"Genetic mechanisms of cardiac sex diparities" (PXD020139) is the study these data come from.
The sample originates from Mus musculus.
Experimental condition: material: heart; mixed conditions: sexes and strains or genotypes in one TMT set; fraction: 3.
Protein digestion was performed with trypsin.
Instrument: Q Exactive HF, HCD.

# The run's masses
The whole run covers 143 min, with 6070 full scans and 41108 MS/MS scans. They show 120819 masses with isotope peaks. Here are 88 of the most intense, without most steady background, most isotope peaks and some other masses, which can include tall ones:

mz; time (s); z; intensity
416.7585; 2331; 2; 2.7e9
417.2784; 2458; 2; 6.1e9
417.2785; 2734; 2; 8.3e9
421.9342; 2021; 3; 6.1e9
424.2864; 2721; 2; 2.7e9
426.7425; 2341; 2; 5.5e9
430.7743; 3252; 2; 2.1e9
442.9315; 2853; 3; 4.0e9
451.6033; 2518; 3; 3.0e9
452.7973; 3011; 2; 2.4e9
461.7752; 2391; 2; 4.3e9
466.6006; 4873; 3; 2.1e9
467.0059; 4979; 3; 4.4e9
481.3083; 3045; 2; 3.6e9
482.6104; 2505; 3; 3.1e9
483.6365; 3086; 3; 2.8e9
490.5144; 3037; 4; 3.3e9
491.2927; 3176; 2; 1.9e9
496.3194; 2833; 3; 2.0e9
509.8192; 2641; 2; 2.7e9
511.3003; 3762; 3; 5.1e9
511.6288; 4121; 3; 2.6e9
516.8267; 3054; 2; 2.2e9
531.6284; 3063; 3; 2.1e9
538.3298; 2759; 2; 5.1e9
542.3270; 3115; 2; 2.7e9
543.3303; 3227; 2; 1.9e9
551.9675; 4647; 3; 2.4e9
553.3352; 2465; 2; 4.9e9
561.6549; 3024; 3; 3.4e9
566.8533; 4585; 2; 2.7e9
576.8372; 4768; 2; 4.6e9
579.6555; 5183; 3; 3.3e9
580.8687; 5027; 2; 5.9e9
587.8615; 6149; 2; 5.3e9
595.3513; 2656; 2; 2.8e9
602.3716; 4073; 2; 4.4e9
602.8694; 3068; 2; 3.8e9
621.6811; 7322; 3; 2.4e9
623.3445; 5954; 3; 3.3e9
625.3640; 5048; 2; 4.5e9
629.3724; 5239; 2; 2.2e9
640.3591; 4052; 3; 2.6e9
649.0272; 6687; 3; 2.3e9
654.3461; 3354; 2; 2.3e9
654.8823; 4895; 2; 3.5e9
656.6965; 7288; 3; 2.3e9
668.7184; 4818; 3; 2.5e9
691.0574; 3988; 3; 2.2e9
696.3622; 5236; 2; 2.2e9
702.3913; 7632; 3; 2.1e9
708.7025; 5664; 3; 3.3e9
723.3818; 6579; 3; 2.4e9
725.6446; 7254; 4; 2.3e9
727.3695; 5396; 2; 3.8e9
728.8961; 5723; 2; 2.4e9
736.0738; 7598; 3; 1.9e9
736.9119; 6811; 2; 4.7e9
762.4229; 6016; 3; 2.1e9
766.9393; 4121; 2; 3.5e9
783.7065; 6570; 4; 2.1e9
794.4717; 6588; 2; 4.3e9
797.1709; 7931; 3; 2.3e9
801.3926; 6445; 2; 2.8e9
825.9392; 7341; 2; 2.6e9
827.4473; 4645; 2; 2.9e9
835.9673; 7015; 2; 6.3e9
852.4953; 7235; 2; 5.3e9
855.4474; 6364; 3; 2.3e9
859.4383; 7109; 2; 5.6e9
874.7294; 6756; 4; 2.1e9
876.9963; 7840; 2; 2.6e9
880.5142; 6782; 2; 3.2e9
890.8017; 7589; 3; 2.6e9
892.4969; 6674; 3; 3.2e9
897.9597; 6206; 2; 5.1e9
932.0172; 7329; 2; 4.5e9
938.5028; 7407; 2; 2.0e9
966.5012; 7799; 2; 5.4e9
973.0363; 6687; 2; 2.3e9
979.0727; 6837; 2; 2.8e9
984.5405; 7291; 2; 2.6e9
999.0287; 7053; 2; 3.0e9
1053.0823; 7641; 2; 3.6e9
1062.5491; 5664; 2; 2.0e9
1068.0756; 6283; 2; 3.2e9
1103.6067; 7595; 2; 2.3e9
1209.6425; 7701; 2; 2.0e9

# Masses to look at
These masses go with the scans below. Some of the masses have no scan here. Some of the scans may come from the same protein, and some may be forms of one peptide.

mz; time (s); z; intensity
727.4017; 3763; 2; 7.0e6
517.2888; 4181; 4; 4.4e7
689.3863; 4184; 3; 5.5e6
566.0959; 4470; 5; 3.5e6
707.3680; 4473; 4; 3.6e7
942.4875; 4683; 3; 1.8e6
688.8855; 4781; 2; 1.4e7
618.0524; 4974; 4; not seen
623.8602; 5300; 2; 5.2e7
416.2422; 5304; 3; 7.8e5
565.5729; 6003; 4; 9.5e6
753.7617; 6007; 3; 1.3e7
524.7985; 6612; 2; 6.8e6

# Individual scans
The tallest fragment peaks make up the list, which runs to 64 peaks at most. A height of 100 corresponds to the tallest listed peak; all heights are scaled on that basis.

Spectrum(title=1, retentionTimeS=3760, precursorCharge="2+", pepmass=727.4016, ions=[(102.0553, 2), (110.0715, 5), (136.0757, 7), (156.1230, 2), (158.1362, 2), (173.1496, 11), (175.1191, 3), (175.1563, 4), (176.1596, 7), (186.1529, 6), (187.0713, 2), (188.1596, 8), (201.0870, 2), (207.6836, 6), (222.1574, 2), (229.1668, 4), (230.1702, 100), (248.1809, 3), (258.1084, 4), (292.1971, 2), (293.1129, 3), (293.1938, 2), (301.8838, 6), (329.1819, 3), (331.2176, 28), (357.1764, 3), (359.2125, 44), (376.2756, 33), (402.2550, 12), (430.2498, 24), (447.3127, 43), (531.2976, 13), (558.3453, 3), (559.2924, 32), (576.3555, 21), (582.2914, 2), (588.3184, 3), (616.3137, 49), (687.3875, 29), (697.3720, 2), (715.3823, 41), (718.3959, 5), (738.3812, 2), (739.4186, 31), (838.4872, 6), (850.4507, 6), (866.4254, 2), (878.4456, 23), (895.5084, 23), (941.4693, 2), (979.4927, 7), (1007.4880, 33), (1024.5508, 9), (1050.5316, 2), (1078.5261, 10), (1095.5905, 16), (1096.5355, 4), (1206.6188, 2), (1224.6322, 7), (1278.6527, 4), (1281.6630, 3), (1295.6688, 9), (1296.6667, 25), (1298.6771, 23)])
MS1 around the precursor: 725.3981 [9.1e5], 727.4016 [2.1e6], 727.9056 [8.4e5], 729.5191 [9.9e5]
Assignments: 102.06 is immonium E, 136.08 is immonium Y, 187.07 is internal-EG, 201.09 is internal-AE, 230.17 is intact tag, 258.11 is internal-AEG, 293.11 is internal-YE, 331.22 is a1, 357.18 is internal-AEGV, 359.21 is b1, 376.28 is y1, 402.26 is a2, 430.25 is b2, 447.31 is y2, 531.30 is a3, 558.35 is y3-H2O, 559.29 is b3, 576.36 is y3, 588.32 is a4, 616.31 is b4, 687.39 is a5, 697.37 is b5-H2O, 715.38 is b5, 718.40 is precursor-H2O²⁺, 739.42 is y4, 838.49 is y5, 850.45 is a6, 878.45 is b6, 895.51 is y6, 979.49 is a7, 1007.49 is b7, 1024.55 is y7, 1050.53 is a8, 1078.53 is b8, 1095.59 is y8
Proposed sequence: [TMT6plex]-EAEGVYEAK[TMT6plex], 99%

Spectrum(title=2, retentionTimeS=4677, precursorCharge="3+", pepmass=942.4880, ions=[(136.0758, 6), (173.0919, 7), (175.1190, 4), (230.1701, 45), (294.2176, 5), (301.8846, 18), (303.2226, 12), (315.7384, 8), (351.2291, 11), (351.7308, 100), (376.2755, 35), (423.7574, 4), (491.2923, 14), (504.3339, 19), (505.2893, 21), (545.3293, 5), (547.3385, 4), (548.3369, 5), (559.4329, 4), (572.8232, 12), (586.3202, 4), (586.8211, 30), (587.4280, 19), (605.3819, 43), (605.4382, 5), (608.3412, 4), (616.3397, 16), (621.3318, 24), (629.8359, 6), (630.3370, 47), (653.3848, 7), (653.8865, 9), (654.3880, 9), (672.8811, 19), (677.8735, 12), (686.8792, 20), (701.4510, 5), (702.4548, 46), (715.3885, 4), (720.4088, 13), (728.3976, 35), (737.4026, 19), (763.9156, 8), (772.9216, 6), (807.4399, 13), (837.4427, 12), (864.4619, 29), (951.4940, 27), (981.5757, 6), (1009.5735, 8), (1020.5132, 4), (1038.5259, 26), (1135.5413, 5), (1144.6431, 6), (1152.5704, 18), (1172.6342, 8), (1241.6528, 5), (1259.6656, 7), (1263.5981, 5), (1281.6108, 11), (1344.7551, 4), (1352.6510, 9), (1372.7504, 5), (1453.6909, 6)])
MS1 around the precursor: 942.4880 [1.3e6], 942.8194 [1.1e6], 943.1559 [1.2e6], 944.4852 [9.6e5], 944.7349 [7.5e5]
Assignments: 136.08 is immonium Y, 173.09 is internal-TA, 230.17 is intact tag, 294.22 is b1²⁺, 351.73 is b2²⁺, 376.28 is y1, 423.76 is b4²⁺, 504.33 is y2, 505.29 is b5²⁺, 559.43 is a1, 586.82 is b6²⁺, 587.43 is b1, 605.38 is y3, 621.33 is b7-H2O²⁺, 630.34 is b7²⁺, 677.87 is b8-H2O²⁺, 686.88 is b8²⁺, 702.45 is b2, 720.41 is y4, 728.40 is b9-H2O²⁺, 737.40 is b9²⁺, 763.92 is b10-H2O²⁺, 772.92 is b10²⁺, 807.44 is y5, 837.44 is b11²⁺, 864.46 is y6, 951.49 is y7, 981.58 is a5, 1009.57 is b5, 1020.51 is y8-H2O, 1038.53 is y8, 1135.54 is y9-NH3, 1144.64 is a6, 1152.57 is y9, 1172.63 is b6, 1241.65 is b7-H2O, 1259.67 is b7, 1263.60 is y10-H2O, 1281.61 is y10, 1344.76 is a8, 1352.65 is y11, 1372.75 is b8, 1453.69 is y12
Proposed sequence: [TMT6plex]-K[TMT6plex]DSGYYSLTAENSSGSDTQK[TMT6plex], 99%

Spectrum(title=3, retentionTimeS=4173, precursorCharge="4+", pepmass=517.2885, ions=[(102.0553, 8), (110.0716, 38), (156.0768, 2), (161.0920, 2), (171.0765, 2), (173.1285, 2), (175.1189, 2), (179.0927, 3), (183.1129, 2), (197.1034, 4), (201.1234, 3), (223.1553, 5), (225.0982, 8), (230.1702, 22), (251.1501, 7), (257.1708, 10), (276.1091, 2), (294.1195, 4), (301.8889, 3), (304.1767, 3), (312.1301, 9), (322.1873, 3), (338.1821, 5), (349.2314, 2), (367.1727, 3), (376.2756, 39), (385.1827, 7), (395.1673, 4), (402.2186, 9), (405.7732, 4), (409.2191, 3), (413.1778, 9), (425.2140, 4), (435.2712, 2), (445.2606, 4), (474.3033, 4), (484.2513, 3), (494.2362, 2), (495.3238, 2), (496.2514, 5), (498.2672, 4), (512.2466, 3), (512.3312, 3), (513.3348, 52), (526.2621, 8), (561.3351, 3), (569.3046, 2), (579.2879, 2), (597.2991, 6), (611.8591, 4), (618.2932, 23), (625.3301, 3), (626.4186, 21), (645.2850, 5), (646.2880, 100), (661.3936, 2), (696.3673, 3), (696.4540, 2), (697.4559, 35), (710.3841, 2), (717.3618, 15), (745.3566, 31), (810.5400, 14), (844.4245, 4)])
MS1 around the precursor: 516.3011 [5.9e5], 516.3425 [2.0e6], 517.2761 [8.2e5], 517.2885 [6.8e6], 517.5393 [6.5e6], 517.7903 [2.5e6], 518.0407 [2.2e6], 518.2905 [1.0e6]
Assignments: 102.06 is immonium E, 110.07 is immonium H, 173.13 is internal-VT-CO, 183.11 is internal-VT-H2O, 197.10 is internal-SH-CO, 201.12 is internal-VT, 223.16 is internal-HL-CO, 225.10 is internal-SH, 230.17 is intact tag, 251.15 is internal-HL, 257.17 is y2²⁺, 294.12 is internal-SSH-H2O, 312.13 is internal-SSH, 322.19 is internal-HLA, 338.18 is internal-SHL, 349.23 is y4²⁺, 376.28 is y1, 402.22 is b2, 405.77 is y5²⁺, 409.22 is internal-SHLA, 413.18 is internal-TSSH, 425.21 is internal-SSHL, 435.27 is internal-HLAI, 474.30 is y6²⁺, 495.32 is y2-H2O, 513.33 is y2, 561.34 is y8²⁺, 611.86 is y9²⁺, 618.29 is a4, 626.42 is y3, 646.29 is b4, 661.39 is y10²⁺, 697.46 is y4, 717.36 is a5, 745.36 is b5, 810.54 is y5, 844.42 is b6
Proposed sequence: [TMT6plex]-GDDEVVTSSHLAIHK[TMT6plex], 99%

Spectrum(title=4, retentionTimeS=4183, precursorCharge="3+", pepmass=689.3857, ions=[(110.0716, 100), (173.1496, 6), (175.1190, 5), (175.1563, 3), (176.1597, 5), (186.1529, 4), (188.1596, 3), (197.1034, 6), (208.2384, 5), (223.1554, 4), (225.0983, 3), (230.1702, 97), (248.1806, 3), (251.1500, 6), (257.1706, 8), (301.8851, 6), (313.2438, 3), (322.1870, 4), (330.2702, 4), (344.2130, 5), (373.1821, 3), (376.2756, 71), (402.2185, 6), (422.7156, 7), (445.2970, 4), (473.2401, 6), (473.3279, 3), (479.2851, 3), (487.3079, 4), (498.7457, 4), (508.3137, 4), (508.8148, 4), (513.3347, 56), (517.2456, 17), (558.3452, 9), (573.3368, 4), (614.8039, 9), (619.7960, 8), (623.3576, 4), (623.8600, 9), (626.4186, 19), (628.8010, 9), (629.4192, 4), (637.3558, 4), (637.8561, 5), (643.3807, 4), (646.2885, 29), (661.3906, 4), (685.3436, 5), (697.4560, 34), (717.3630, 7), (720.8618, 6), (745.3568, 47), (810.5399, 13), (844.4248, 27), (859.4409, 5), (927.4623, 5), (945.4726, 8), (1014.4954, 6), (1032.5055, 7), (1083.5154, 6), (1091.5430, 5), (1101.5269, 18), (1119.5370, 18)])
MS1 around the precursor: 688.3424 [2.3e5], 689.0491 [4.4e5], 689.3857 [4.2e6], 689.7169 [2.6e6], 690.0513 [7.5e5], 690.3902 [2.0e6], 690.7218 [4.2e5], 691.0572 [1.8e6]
The same neutral mass as scan 3, in a different charge state and at about the same time. The peaks in common include that scan's b6, y1, y2, y2²⁺, y3, y4, y5 and y10²⁺.
Assignments: 110.07 is immonium H, 197.10 is internal-SH-CO, 223.16 is internal-HL-CO, 225.10 is internal-SH, 230.17 is intact tag, 251.15 is internal-HL, 257.17 is y2²⁺, 322.19 is internal-HLA, 376.28 is y1, 402.22 is b2, 508.81 is y7-H2O²⁺, 513.33 is y2, 517.25 is b3, 619.80 is b10-H2O²⁺, 626.42 is y3, 628.80 is b10²⁺, 646.29 is b4, 661.39 is y10²⁺, 685.34 is b11²⁺, 697.46 is y4, 717.36 is a5, 720.86 is b12²⁺, 745.36 is b5, 810.54 is y5, 844.42 is b6, 927.46 is b7-H2O, 945.47 is b7, 1014.50 is b8-H2O, 1032.51 is b8, 1091.54 is a9, 1101.53 is b9-H2O, 1119.54 is b9
Proposed sequence: [TMT6plex]-GDDEVVTSSHLAIHK[TMT6plex], 90%

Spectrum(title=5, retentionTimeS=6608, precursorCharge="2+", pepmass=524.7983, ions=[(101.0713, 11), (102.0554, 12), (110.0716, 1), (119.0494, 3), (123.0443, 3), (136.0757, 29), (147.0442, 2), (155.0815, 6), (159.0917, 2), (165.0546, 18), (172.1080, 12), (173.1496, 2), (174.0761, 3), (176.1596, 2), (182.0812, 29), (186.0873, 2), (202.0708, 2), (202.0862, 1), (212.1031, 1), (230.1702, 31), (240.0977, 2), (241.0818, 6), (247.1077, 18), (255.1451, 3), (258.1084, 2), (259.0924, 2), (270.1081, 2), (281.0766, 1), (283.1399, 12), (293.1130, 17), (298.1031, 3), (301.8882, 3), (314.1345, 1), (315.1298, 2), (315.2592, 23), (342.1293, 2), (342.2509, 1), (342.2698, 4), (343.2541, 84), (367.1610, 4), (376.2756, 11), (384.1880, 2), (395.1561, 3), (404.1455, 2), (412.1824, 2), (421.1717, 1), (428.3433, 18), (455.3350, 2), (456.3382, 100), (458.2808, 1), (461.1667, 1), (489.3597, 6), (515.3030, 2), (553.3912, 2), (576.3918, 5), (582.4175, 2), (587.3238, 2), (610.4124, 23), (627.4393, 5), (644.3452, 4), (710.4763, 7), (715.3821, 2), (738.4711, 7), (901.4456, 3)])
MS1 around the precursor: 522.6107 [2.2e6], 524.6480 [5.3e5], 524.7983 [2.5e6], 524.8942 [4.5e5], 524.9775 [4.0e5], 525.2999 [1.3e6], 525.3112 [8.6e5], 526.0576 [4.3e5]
Assignments: 101.07 is immonium Q, 102.06 is immonium E, 136.08 is immonium Y, 155.08 is internal-PG, 182.08 is y1, 186.09 is internal-GQ, 230.17 is intact tag, 240.10 is internal-QE-H2O, 258.11 is internal-QE, 283.14 is internal-PGQ, 293.11 is y2-H2O, 315.13 is internal-GQE, 315.26 is a1, 343.25 is b1, 412.18 is internal-PGQE, 421.17 is y3-H2O, 428.34 is a2, 456.34 is b2, 553.39 is b3, 582.42 is a4, 610.41 is b4, 710.48 is a5, 738.47 is b5
Proposed sequence: [TMT6plex]-LIPGQEY, 98%

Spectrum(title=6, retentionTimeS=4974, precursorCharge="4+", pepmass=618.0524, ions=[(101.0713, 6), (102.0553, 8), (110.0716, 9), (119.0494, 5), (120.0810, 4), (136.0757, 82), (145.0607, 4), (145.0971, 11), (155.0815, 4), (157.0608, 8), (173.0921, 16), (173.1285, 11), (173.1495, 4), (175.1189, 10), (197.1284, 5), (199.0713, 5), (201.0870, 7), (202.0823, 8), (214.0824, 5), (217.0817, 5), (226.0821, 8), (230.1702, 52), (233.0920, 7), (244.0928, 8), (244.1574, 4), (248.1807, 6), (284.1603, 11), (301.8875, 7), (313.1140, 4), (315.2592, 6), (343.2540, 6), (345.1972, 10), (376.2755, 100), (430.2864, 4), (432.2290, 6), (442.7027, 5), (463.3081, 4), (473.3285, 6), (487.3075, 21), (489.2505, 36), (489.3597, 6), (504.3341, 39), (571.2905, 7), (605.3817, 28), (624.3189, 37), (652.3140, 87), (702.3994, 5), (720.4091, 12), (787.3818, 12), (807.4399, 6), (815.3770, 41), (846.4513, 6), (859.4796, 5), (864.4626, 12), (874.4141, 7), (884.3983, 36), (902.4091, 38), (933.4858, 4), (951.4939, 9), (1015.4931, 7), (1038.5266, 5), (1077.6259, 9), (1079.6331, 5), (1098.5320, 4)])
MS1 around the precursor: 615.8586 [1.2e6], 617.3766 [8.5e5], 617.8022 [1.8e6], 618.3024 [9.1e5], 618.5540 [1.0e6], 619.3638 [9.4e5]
Assignments: 101.07 is immonium Q, 102.06 is immonium E, 136.08 is immonium Y, 145.06 is internal-SG, 145.10 is internal-TA-CO, 155.08 is internal-TA-H2O, 173.09 is internal-TA, 199.07 is internal-DT-H2O, 201.09 is internal-AE, 202.08 is internal-NS, 217.08 is internal-DT, 226.08 is internal-EN-H2O, 230.17 is intact tag, 244.09 is internal-EN, 244.16 is y2-NH3²⁺, 345.20 is b1, 376.28 is y1, 432.23 is b2, 487.31 is y2-NH3, 489.25 is b3, 504.33 is y2, 605.38 is y3, 624.32 is a4, 652.31 is b4, 702.40 is y4-H2O, 720.41 is y4, 787.38 is a5, 807.44 is y5, 815.38 is b5, 846.45 is y6-H2O, 864.46 is y6, 874.41 is a6, 884.40 is b6-H2O, 902.41 is b6, 933.49 is y7-H2O, 951.49 is y7, 1015.49 is b7, 1038.53 is y8, 1098.53 is b8-H2O
Proposed sequence: [TMT6plex]-DSGYYSLTAENSSGSDTQK[TMT6plex] isolated at M+1, 99%

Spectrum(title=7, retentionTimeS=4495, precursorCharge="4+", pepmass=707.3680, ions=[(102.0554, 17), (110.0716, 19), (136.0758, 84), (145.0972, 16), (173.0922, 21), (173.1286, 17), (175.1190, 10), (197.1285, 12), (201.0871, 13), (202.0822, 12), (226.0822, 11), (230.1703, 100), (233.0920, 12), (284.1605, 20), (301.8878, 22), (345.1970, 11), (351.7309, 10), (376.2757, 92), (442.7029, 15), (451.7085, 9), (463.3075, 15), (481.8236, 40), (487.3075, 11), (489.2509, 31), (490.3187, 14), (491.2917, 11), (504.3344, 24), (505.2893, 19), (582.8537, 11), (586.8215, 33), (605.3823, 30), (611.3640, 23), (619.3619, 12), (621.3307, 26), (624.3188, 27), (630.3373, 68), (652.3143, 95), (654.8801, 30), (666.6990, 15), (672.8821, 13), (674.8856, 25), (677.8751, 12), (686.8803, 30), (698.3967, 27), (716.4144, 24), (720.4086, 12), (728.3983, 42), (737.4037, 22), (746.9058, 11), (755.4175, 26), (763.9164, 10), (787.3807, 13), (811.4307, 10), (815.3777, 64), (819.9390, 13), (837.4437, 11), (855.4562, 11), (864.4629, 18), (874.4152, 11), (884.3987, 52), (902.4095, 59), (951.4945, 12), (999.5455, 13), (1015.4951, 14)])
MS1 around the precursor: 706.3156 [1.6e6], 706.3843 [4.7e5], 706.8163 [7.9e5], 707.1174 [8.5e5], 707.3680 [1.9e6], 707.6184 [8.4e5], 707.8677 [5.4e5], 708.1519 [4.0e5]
Assignments: 102.06 is immonium E, 136.08 is immonium Y, 230.17 is intact tag, 351.73 is b2²⁺, 376.28 is y1, 487.31 is y2-NH3, 504.33 is y2, 505.29 is b5²⁺, 586.82 is b6²⁺, 605.38 is y3, 621.33 is b7-H2O²⁺, 630.34 is b7²⁺, 677.88 is b8-H2O²⁺, 686.88 is b8²⁺, 720.41 is y4, 728.40 is b9-H2O²⁺, 737.40 is b9²⁺, 763.92 is b10-H2O²⁺, 837.44 is b11²⁺, 864.46 is y6, 951.49 is y7
Proposed sequence: [TMT6plex]-K[TMT6plex]DSGYYSLTAENSSGSDTQK[TMT6plex] isolated at M+1, 99%

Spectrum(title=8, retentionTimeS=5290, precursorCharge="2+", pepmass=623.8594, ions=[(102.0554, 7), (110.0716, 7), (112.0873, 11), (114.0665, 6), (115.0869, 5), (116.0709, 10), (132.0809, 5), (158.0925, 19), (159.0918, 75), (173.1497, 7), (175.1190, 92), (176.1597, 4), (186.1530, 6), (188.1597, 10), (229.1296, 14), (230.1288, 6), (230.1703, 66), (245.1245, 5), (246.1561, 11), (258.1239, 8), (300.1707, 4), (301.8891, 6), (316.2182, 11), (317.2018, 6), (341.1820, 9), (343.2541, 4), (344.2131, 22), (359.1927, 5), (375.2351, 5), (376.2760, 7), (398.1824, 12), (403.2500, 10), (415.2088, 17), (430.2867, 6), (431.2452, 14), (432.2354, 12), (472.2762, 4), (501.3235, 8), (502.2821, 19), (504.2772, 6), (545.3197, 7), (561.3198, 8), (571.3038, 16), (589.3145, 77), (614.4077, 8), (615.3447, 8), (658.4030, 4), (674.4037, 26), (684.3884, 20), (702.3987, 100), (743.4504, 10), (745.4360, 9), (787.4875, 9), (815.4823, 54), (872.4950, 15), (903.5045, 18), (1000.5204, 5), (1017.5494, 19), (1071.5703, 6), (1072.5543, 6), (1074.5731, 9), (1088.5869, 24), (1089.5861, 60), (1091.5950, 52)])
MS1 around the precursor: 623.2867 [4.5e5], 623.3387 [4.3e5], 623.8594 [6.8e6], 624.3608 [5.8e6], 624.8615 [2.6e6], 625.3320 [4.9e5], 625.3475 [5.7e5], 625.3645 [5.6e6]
Assignments: 112.09 is immonium R-NH3, 158.09 is y1-NH3, 159.09 is immonium W, 175.12 is y1, 229.13 is y2-NH3, 230.13 is internal-WA-CO, 230.17 is intact tag, 246.16 is y2, 258.12 is internal-WA, 300.17 is internal-IW, 316.22 is a1, 344.21 is b1, 359.19 is internal-SASL, 403.25 is a2, 415.21 is y3-NH3, 431.25 is b2, 432.24 is y3, 502.28 is b3, 545.32 is y4, 561.32 is a4, 571.30 is b4-H2O, 589.31 is b4, 615.34 is precursor-NH3²⁺, 658.40 is y5, 674.40 is a5, 684.39 is b5-H2O, 702.40 is b5, 745.44 is y6, 787.49 is a6, 815.48 is b6, 903.50 is y8
Proposed sequence: [TMT6plex]-NSASLIWAR, 99%

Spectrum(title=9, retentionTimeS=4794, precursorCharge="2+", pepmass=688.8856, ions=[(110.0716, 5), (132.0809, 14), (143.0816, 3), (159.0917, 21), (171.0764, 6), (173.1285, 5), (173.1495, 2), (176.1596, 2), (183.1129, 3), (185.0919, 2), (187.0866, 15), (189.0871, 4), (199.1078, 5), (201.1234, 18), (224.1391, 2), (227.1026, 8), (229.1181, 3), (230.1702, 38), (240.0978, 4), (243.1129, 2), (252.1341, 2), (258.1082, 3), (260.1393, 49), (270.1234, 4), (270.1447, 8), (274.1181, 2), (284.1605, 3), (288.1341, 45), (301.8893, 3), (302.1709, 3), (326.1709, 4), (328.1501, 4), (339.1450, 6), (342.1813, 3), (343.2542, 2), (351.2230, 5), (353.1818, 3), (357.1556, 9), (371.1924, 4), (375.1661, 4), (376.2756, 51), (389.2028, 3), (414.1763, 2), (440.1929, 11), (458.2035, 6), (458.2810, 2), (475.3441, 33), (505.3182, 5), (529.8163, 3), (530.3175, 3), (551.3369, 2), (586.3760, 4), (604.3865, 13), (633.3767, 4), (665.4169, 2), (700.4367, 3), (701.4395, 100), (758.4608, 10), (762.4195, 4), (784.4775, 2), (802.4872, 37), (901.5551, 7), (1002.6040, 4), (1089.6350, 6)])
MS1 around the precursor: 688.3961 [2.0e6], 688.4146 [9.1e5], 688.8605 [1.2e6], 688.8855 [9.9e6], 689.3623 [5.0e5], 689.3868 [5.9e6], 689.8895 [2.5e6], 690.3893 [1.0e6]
Assignments: 159.09 is immonium W, 171.08 is internal-ST-H2O, 173.13 is internal-TV-CO, 183.11 is internal-TV-H2O, 189.09 is internal-ST, 199.11 is internal-TP, 201.12 is internal-TV, 227.10 is internal-PE, 229.12 is internal-EV, 230.17 is intact tag, 260.14 is a2, 270.12 is b2-H2O, 274.12 is internal-WS, 284.16 is internal-TVT-H2O, 288.13 is b2, 302.17 is internal-TVT, 326.17 is internal-PEV, 328.15 is internal-TPE, 357.16 is b3-H2O, 375.17 is b3, 376.28 is y1, 389.20 is internal-STVT, 458.20 is b4-H2O, 475.34 is y2, 586.38 is y3-H2O, 604.39 is y3, 701.44 is y4, 784.48 is y5-H2O, 802.49 is y5, 901.56 is y6, 1002.60 is y7, 1089.64 is y8
Proposed sequence: TWSTVTPEVK[TMT6plex], 99%

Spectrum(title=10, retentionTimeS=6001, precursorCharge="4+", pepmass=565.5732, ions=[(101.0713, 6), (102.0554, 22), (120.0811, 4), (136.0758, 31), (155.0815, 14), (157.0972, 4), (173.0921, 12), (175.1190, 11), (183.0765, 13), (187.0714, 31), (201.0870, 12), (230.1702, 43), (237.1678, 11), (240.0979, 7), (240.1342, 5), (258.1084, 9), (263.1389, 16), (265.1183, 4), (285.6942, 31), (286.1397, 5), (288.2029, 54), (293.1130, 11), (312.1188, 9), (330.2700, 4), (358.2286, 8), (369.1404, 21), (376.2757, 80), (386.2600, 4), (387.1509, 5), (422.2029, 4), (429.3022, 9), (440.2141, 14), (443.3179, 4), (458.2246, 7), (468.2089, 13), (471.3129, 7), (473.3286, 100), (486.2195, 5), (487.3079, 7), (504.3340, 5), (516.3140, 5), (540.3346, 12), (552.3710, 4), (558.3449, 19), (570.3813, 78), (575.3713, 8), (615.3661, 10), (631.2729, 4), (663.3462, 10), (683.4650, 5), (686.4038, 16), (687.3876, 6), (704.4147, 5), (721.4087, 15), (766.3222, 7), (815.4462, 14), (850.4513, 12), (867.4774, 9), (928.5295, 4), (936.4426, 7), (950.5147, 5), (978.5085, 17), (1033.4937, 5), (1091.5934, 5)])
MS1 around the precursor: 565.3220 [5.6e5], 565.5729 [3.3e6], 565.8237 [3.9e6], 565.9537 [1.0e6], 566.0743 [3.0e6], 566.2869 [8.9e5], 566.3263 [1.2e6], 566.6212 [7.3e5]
Assignments: 101.07 is immonium Q, 102.06 is a1, 136.08 is immonium Y, 157.10 is internal-GV, 173.09 is a2, 183.08 is b2-H2O, 187.07 is internal-EG, 201.09 is b2, 230.17 is intact tag, 237.17 is y2²⁺, 240.10 is internal-EQ-H2O, 258.11 is internal-EQ, 263.14 is internal-VY, 265.12 is internal-YE-CO, 285.69 is y3²⁺, 286.14 is internal-EGV, 293.11 is internal-YE, 312.12 is b3-H2O, 369.14 is b4-H2O, 376.28 is y1, 387.15 is b4, 429.30 is internal-AK[TMT6plex], 458.22 is a5, 468.21 is b5-H2O, 473.33 is y2, 486.22 is b5, 487.31 is internal-K[TMT6plex]E, 540.33 is internal-EAK[TMT6plex]-H2O, 552.37 is y3-H2O, 558.34 is internal-EAK[TMT6plex], 570.38 is y3, 615.37 is internal-K[TMT6plex]EQ, 631.27 is b6-H2O, 683.47 is y4, 686.40 is internal-AK[TMT6plex]EQ, 687.39 is internal-EAK[TMT6plex]E, 721.41 is internal-YEAK[TMT6plex]
Proposed sequence: EAEGVYEAK[TMT6plex]EQLLPPK[TMT6plex], 90%

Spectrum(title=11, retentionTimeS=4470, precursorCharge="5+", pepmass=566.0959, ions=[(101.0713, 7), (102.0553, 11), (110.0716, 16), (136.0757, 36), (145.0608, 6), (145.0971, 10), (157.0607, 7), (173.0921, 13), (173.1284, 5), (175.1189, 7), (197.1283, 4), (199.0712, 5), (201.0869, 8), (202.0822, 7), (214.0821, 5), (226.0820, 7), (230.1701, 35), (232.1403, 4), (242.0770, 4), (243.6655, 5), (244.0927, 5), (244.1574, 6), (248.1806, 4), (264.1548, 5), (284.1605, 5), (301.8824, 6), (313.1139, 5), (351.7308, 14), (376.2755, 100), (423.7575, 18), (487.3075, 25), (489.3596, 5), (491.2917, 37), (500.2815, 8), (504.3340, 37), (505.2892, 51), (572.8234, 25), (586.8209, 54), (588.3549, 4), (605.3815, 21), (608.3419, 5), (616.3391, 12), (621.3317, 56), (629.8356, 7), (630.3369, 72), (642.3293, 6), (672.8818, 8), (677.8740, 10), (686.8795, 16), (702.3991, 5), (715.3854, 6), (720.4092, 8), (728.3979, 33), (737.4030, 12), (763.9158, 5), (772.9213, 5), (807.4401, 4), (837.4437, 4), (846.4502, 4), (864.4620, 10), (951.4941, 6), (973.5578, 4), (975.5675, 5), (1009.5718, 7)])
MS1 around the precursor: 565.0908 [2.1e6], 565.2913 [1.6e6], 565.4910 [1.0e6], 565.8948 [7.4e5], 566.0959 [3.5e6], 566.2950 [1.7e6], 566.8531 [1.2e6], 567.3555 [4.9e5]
Assignments: 101.07 is immonium Q, 102.06 is immonium E, 136.08 is immonium Y, 145.06 is internal-SG, 145.10 is internal-TA-CO, 173.09 is internal-TA, 201.09 is internal-AE, 202.08 is internal-NS, 226.08 is internal-EN-H2O, 230.17 is intact tag, 244.09 is internal-EN, 244.16 is y2-NH3²⁺, 351.73 is b2²⁺, 376.28 is y1, 423.76 is b4²⁺, 487.31 is y2-NH3, 504.33 is y2, 505.29 is b5²⁺, 586.82 is b6²⁺, 588.35 is y3-NH3, 605.38 is y3, 621.33 is b7-H2O²⁺, 630.34 is b7²⁺, 677.87 is b8-H2O²⁺, 686.88 is b8²⁺, 702.40 is y4-H2O, 720.41 is y4, 728.40 is b9-H2O²⁺, 737.40 is b9²⁺, 763.92 is b10-H2O²⁺, 772.92 is b10²⁺, 807.44 is y5, 837.44 is b11²⁺, 846.45 is y6-H2O, 864.46 is y6, 951.49 is y7, 1009.57 is b5
Proposed sequence: [TMT6plex]-K[TMT6plex]DSGYYSLTAENSSGSDTQK[TMT6plex] isolated at M+1, 99%

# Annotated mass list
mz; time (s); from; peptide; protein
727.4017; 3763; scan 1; [TMT6plex]-EAEGVYEAK[TMT6plex]; Ttn
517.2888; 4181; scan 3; [TMT6plex]-GDDEVVTSSHLAIHK[TMT6plex]; Ttn
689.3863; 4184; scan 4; [TMT6plex]-GDDEVVTSSHLAIHK[TMT6plex]; Ttn
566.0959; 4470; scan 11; [TMT6plex]-K[TMT6plex]DSGYYSLTAENSSGSDTQK[TMT6plex] isolated at M+1; Ttn
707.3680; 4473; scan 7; [TMT6plex]-K[TMT6plex]DSGYYSLTAENSSGSDTQK[TMT6plex] isolated at M+1; Ttn
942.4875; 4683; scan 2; [TMT6plex]-K[TMT6plex]DSGYYSLTAENSSGSDTQK[TMT6plex]; Ttn
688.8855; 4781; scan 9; TWSTVTPEVK[TMT6plex]; Ttn
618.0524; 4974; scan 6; [TMT6plex]-DSGYYSLTAENSSGSDTQK[TMT6plex] isolated at M+1; Ttn
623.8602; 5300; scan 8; [TMT6plex]-NSASLIWAR; Ttn
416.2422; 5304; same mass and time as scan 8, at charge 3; [TMT6plex]-NSASLIWAR; Ttn
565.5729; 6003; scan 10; EAEGVYEAK[TMT6plex]EQLLPPK[TMT6plex]; Ttn
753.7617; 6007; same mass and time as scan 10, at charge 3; EAEGVYEAK[TMT6plex]EQLLPPK[TMT6plex]; Ttn
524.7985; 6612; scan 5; [TMT6plex]-LIPGQEY; Ttn

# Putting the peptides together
- Scans 1, 2, 3, 4, 5, 6, 7, 8, 9, 10 and 11: 8 peptides of Titin (Ttn, A2ASS6). These scans cover residues 20533-20542, 20675-20690, 20724-20738, 20753-20772, 20845-20851 and 20993-21001 of its 35213 residues.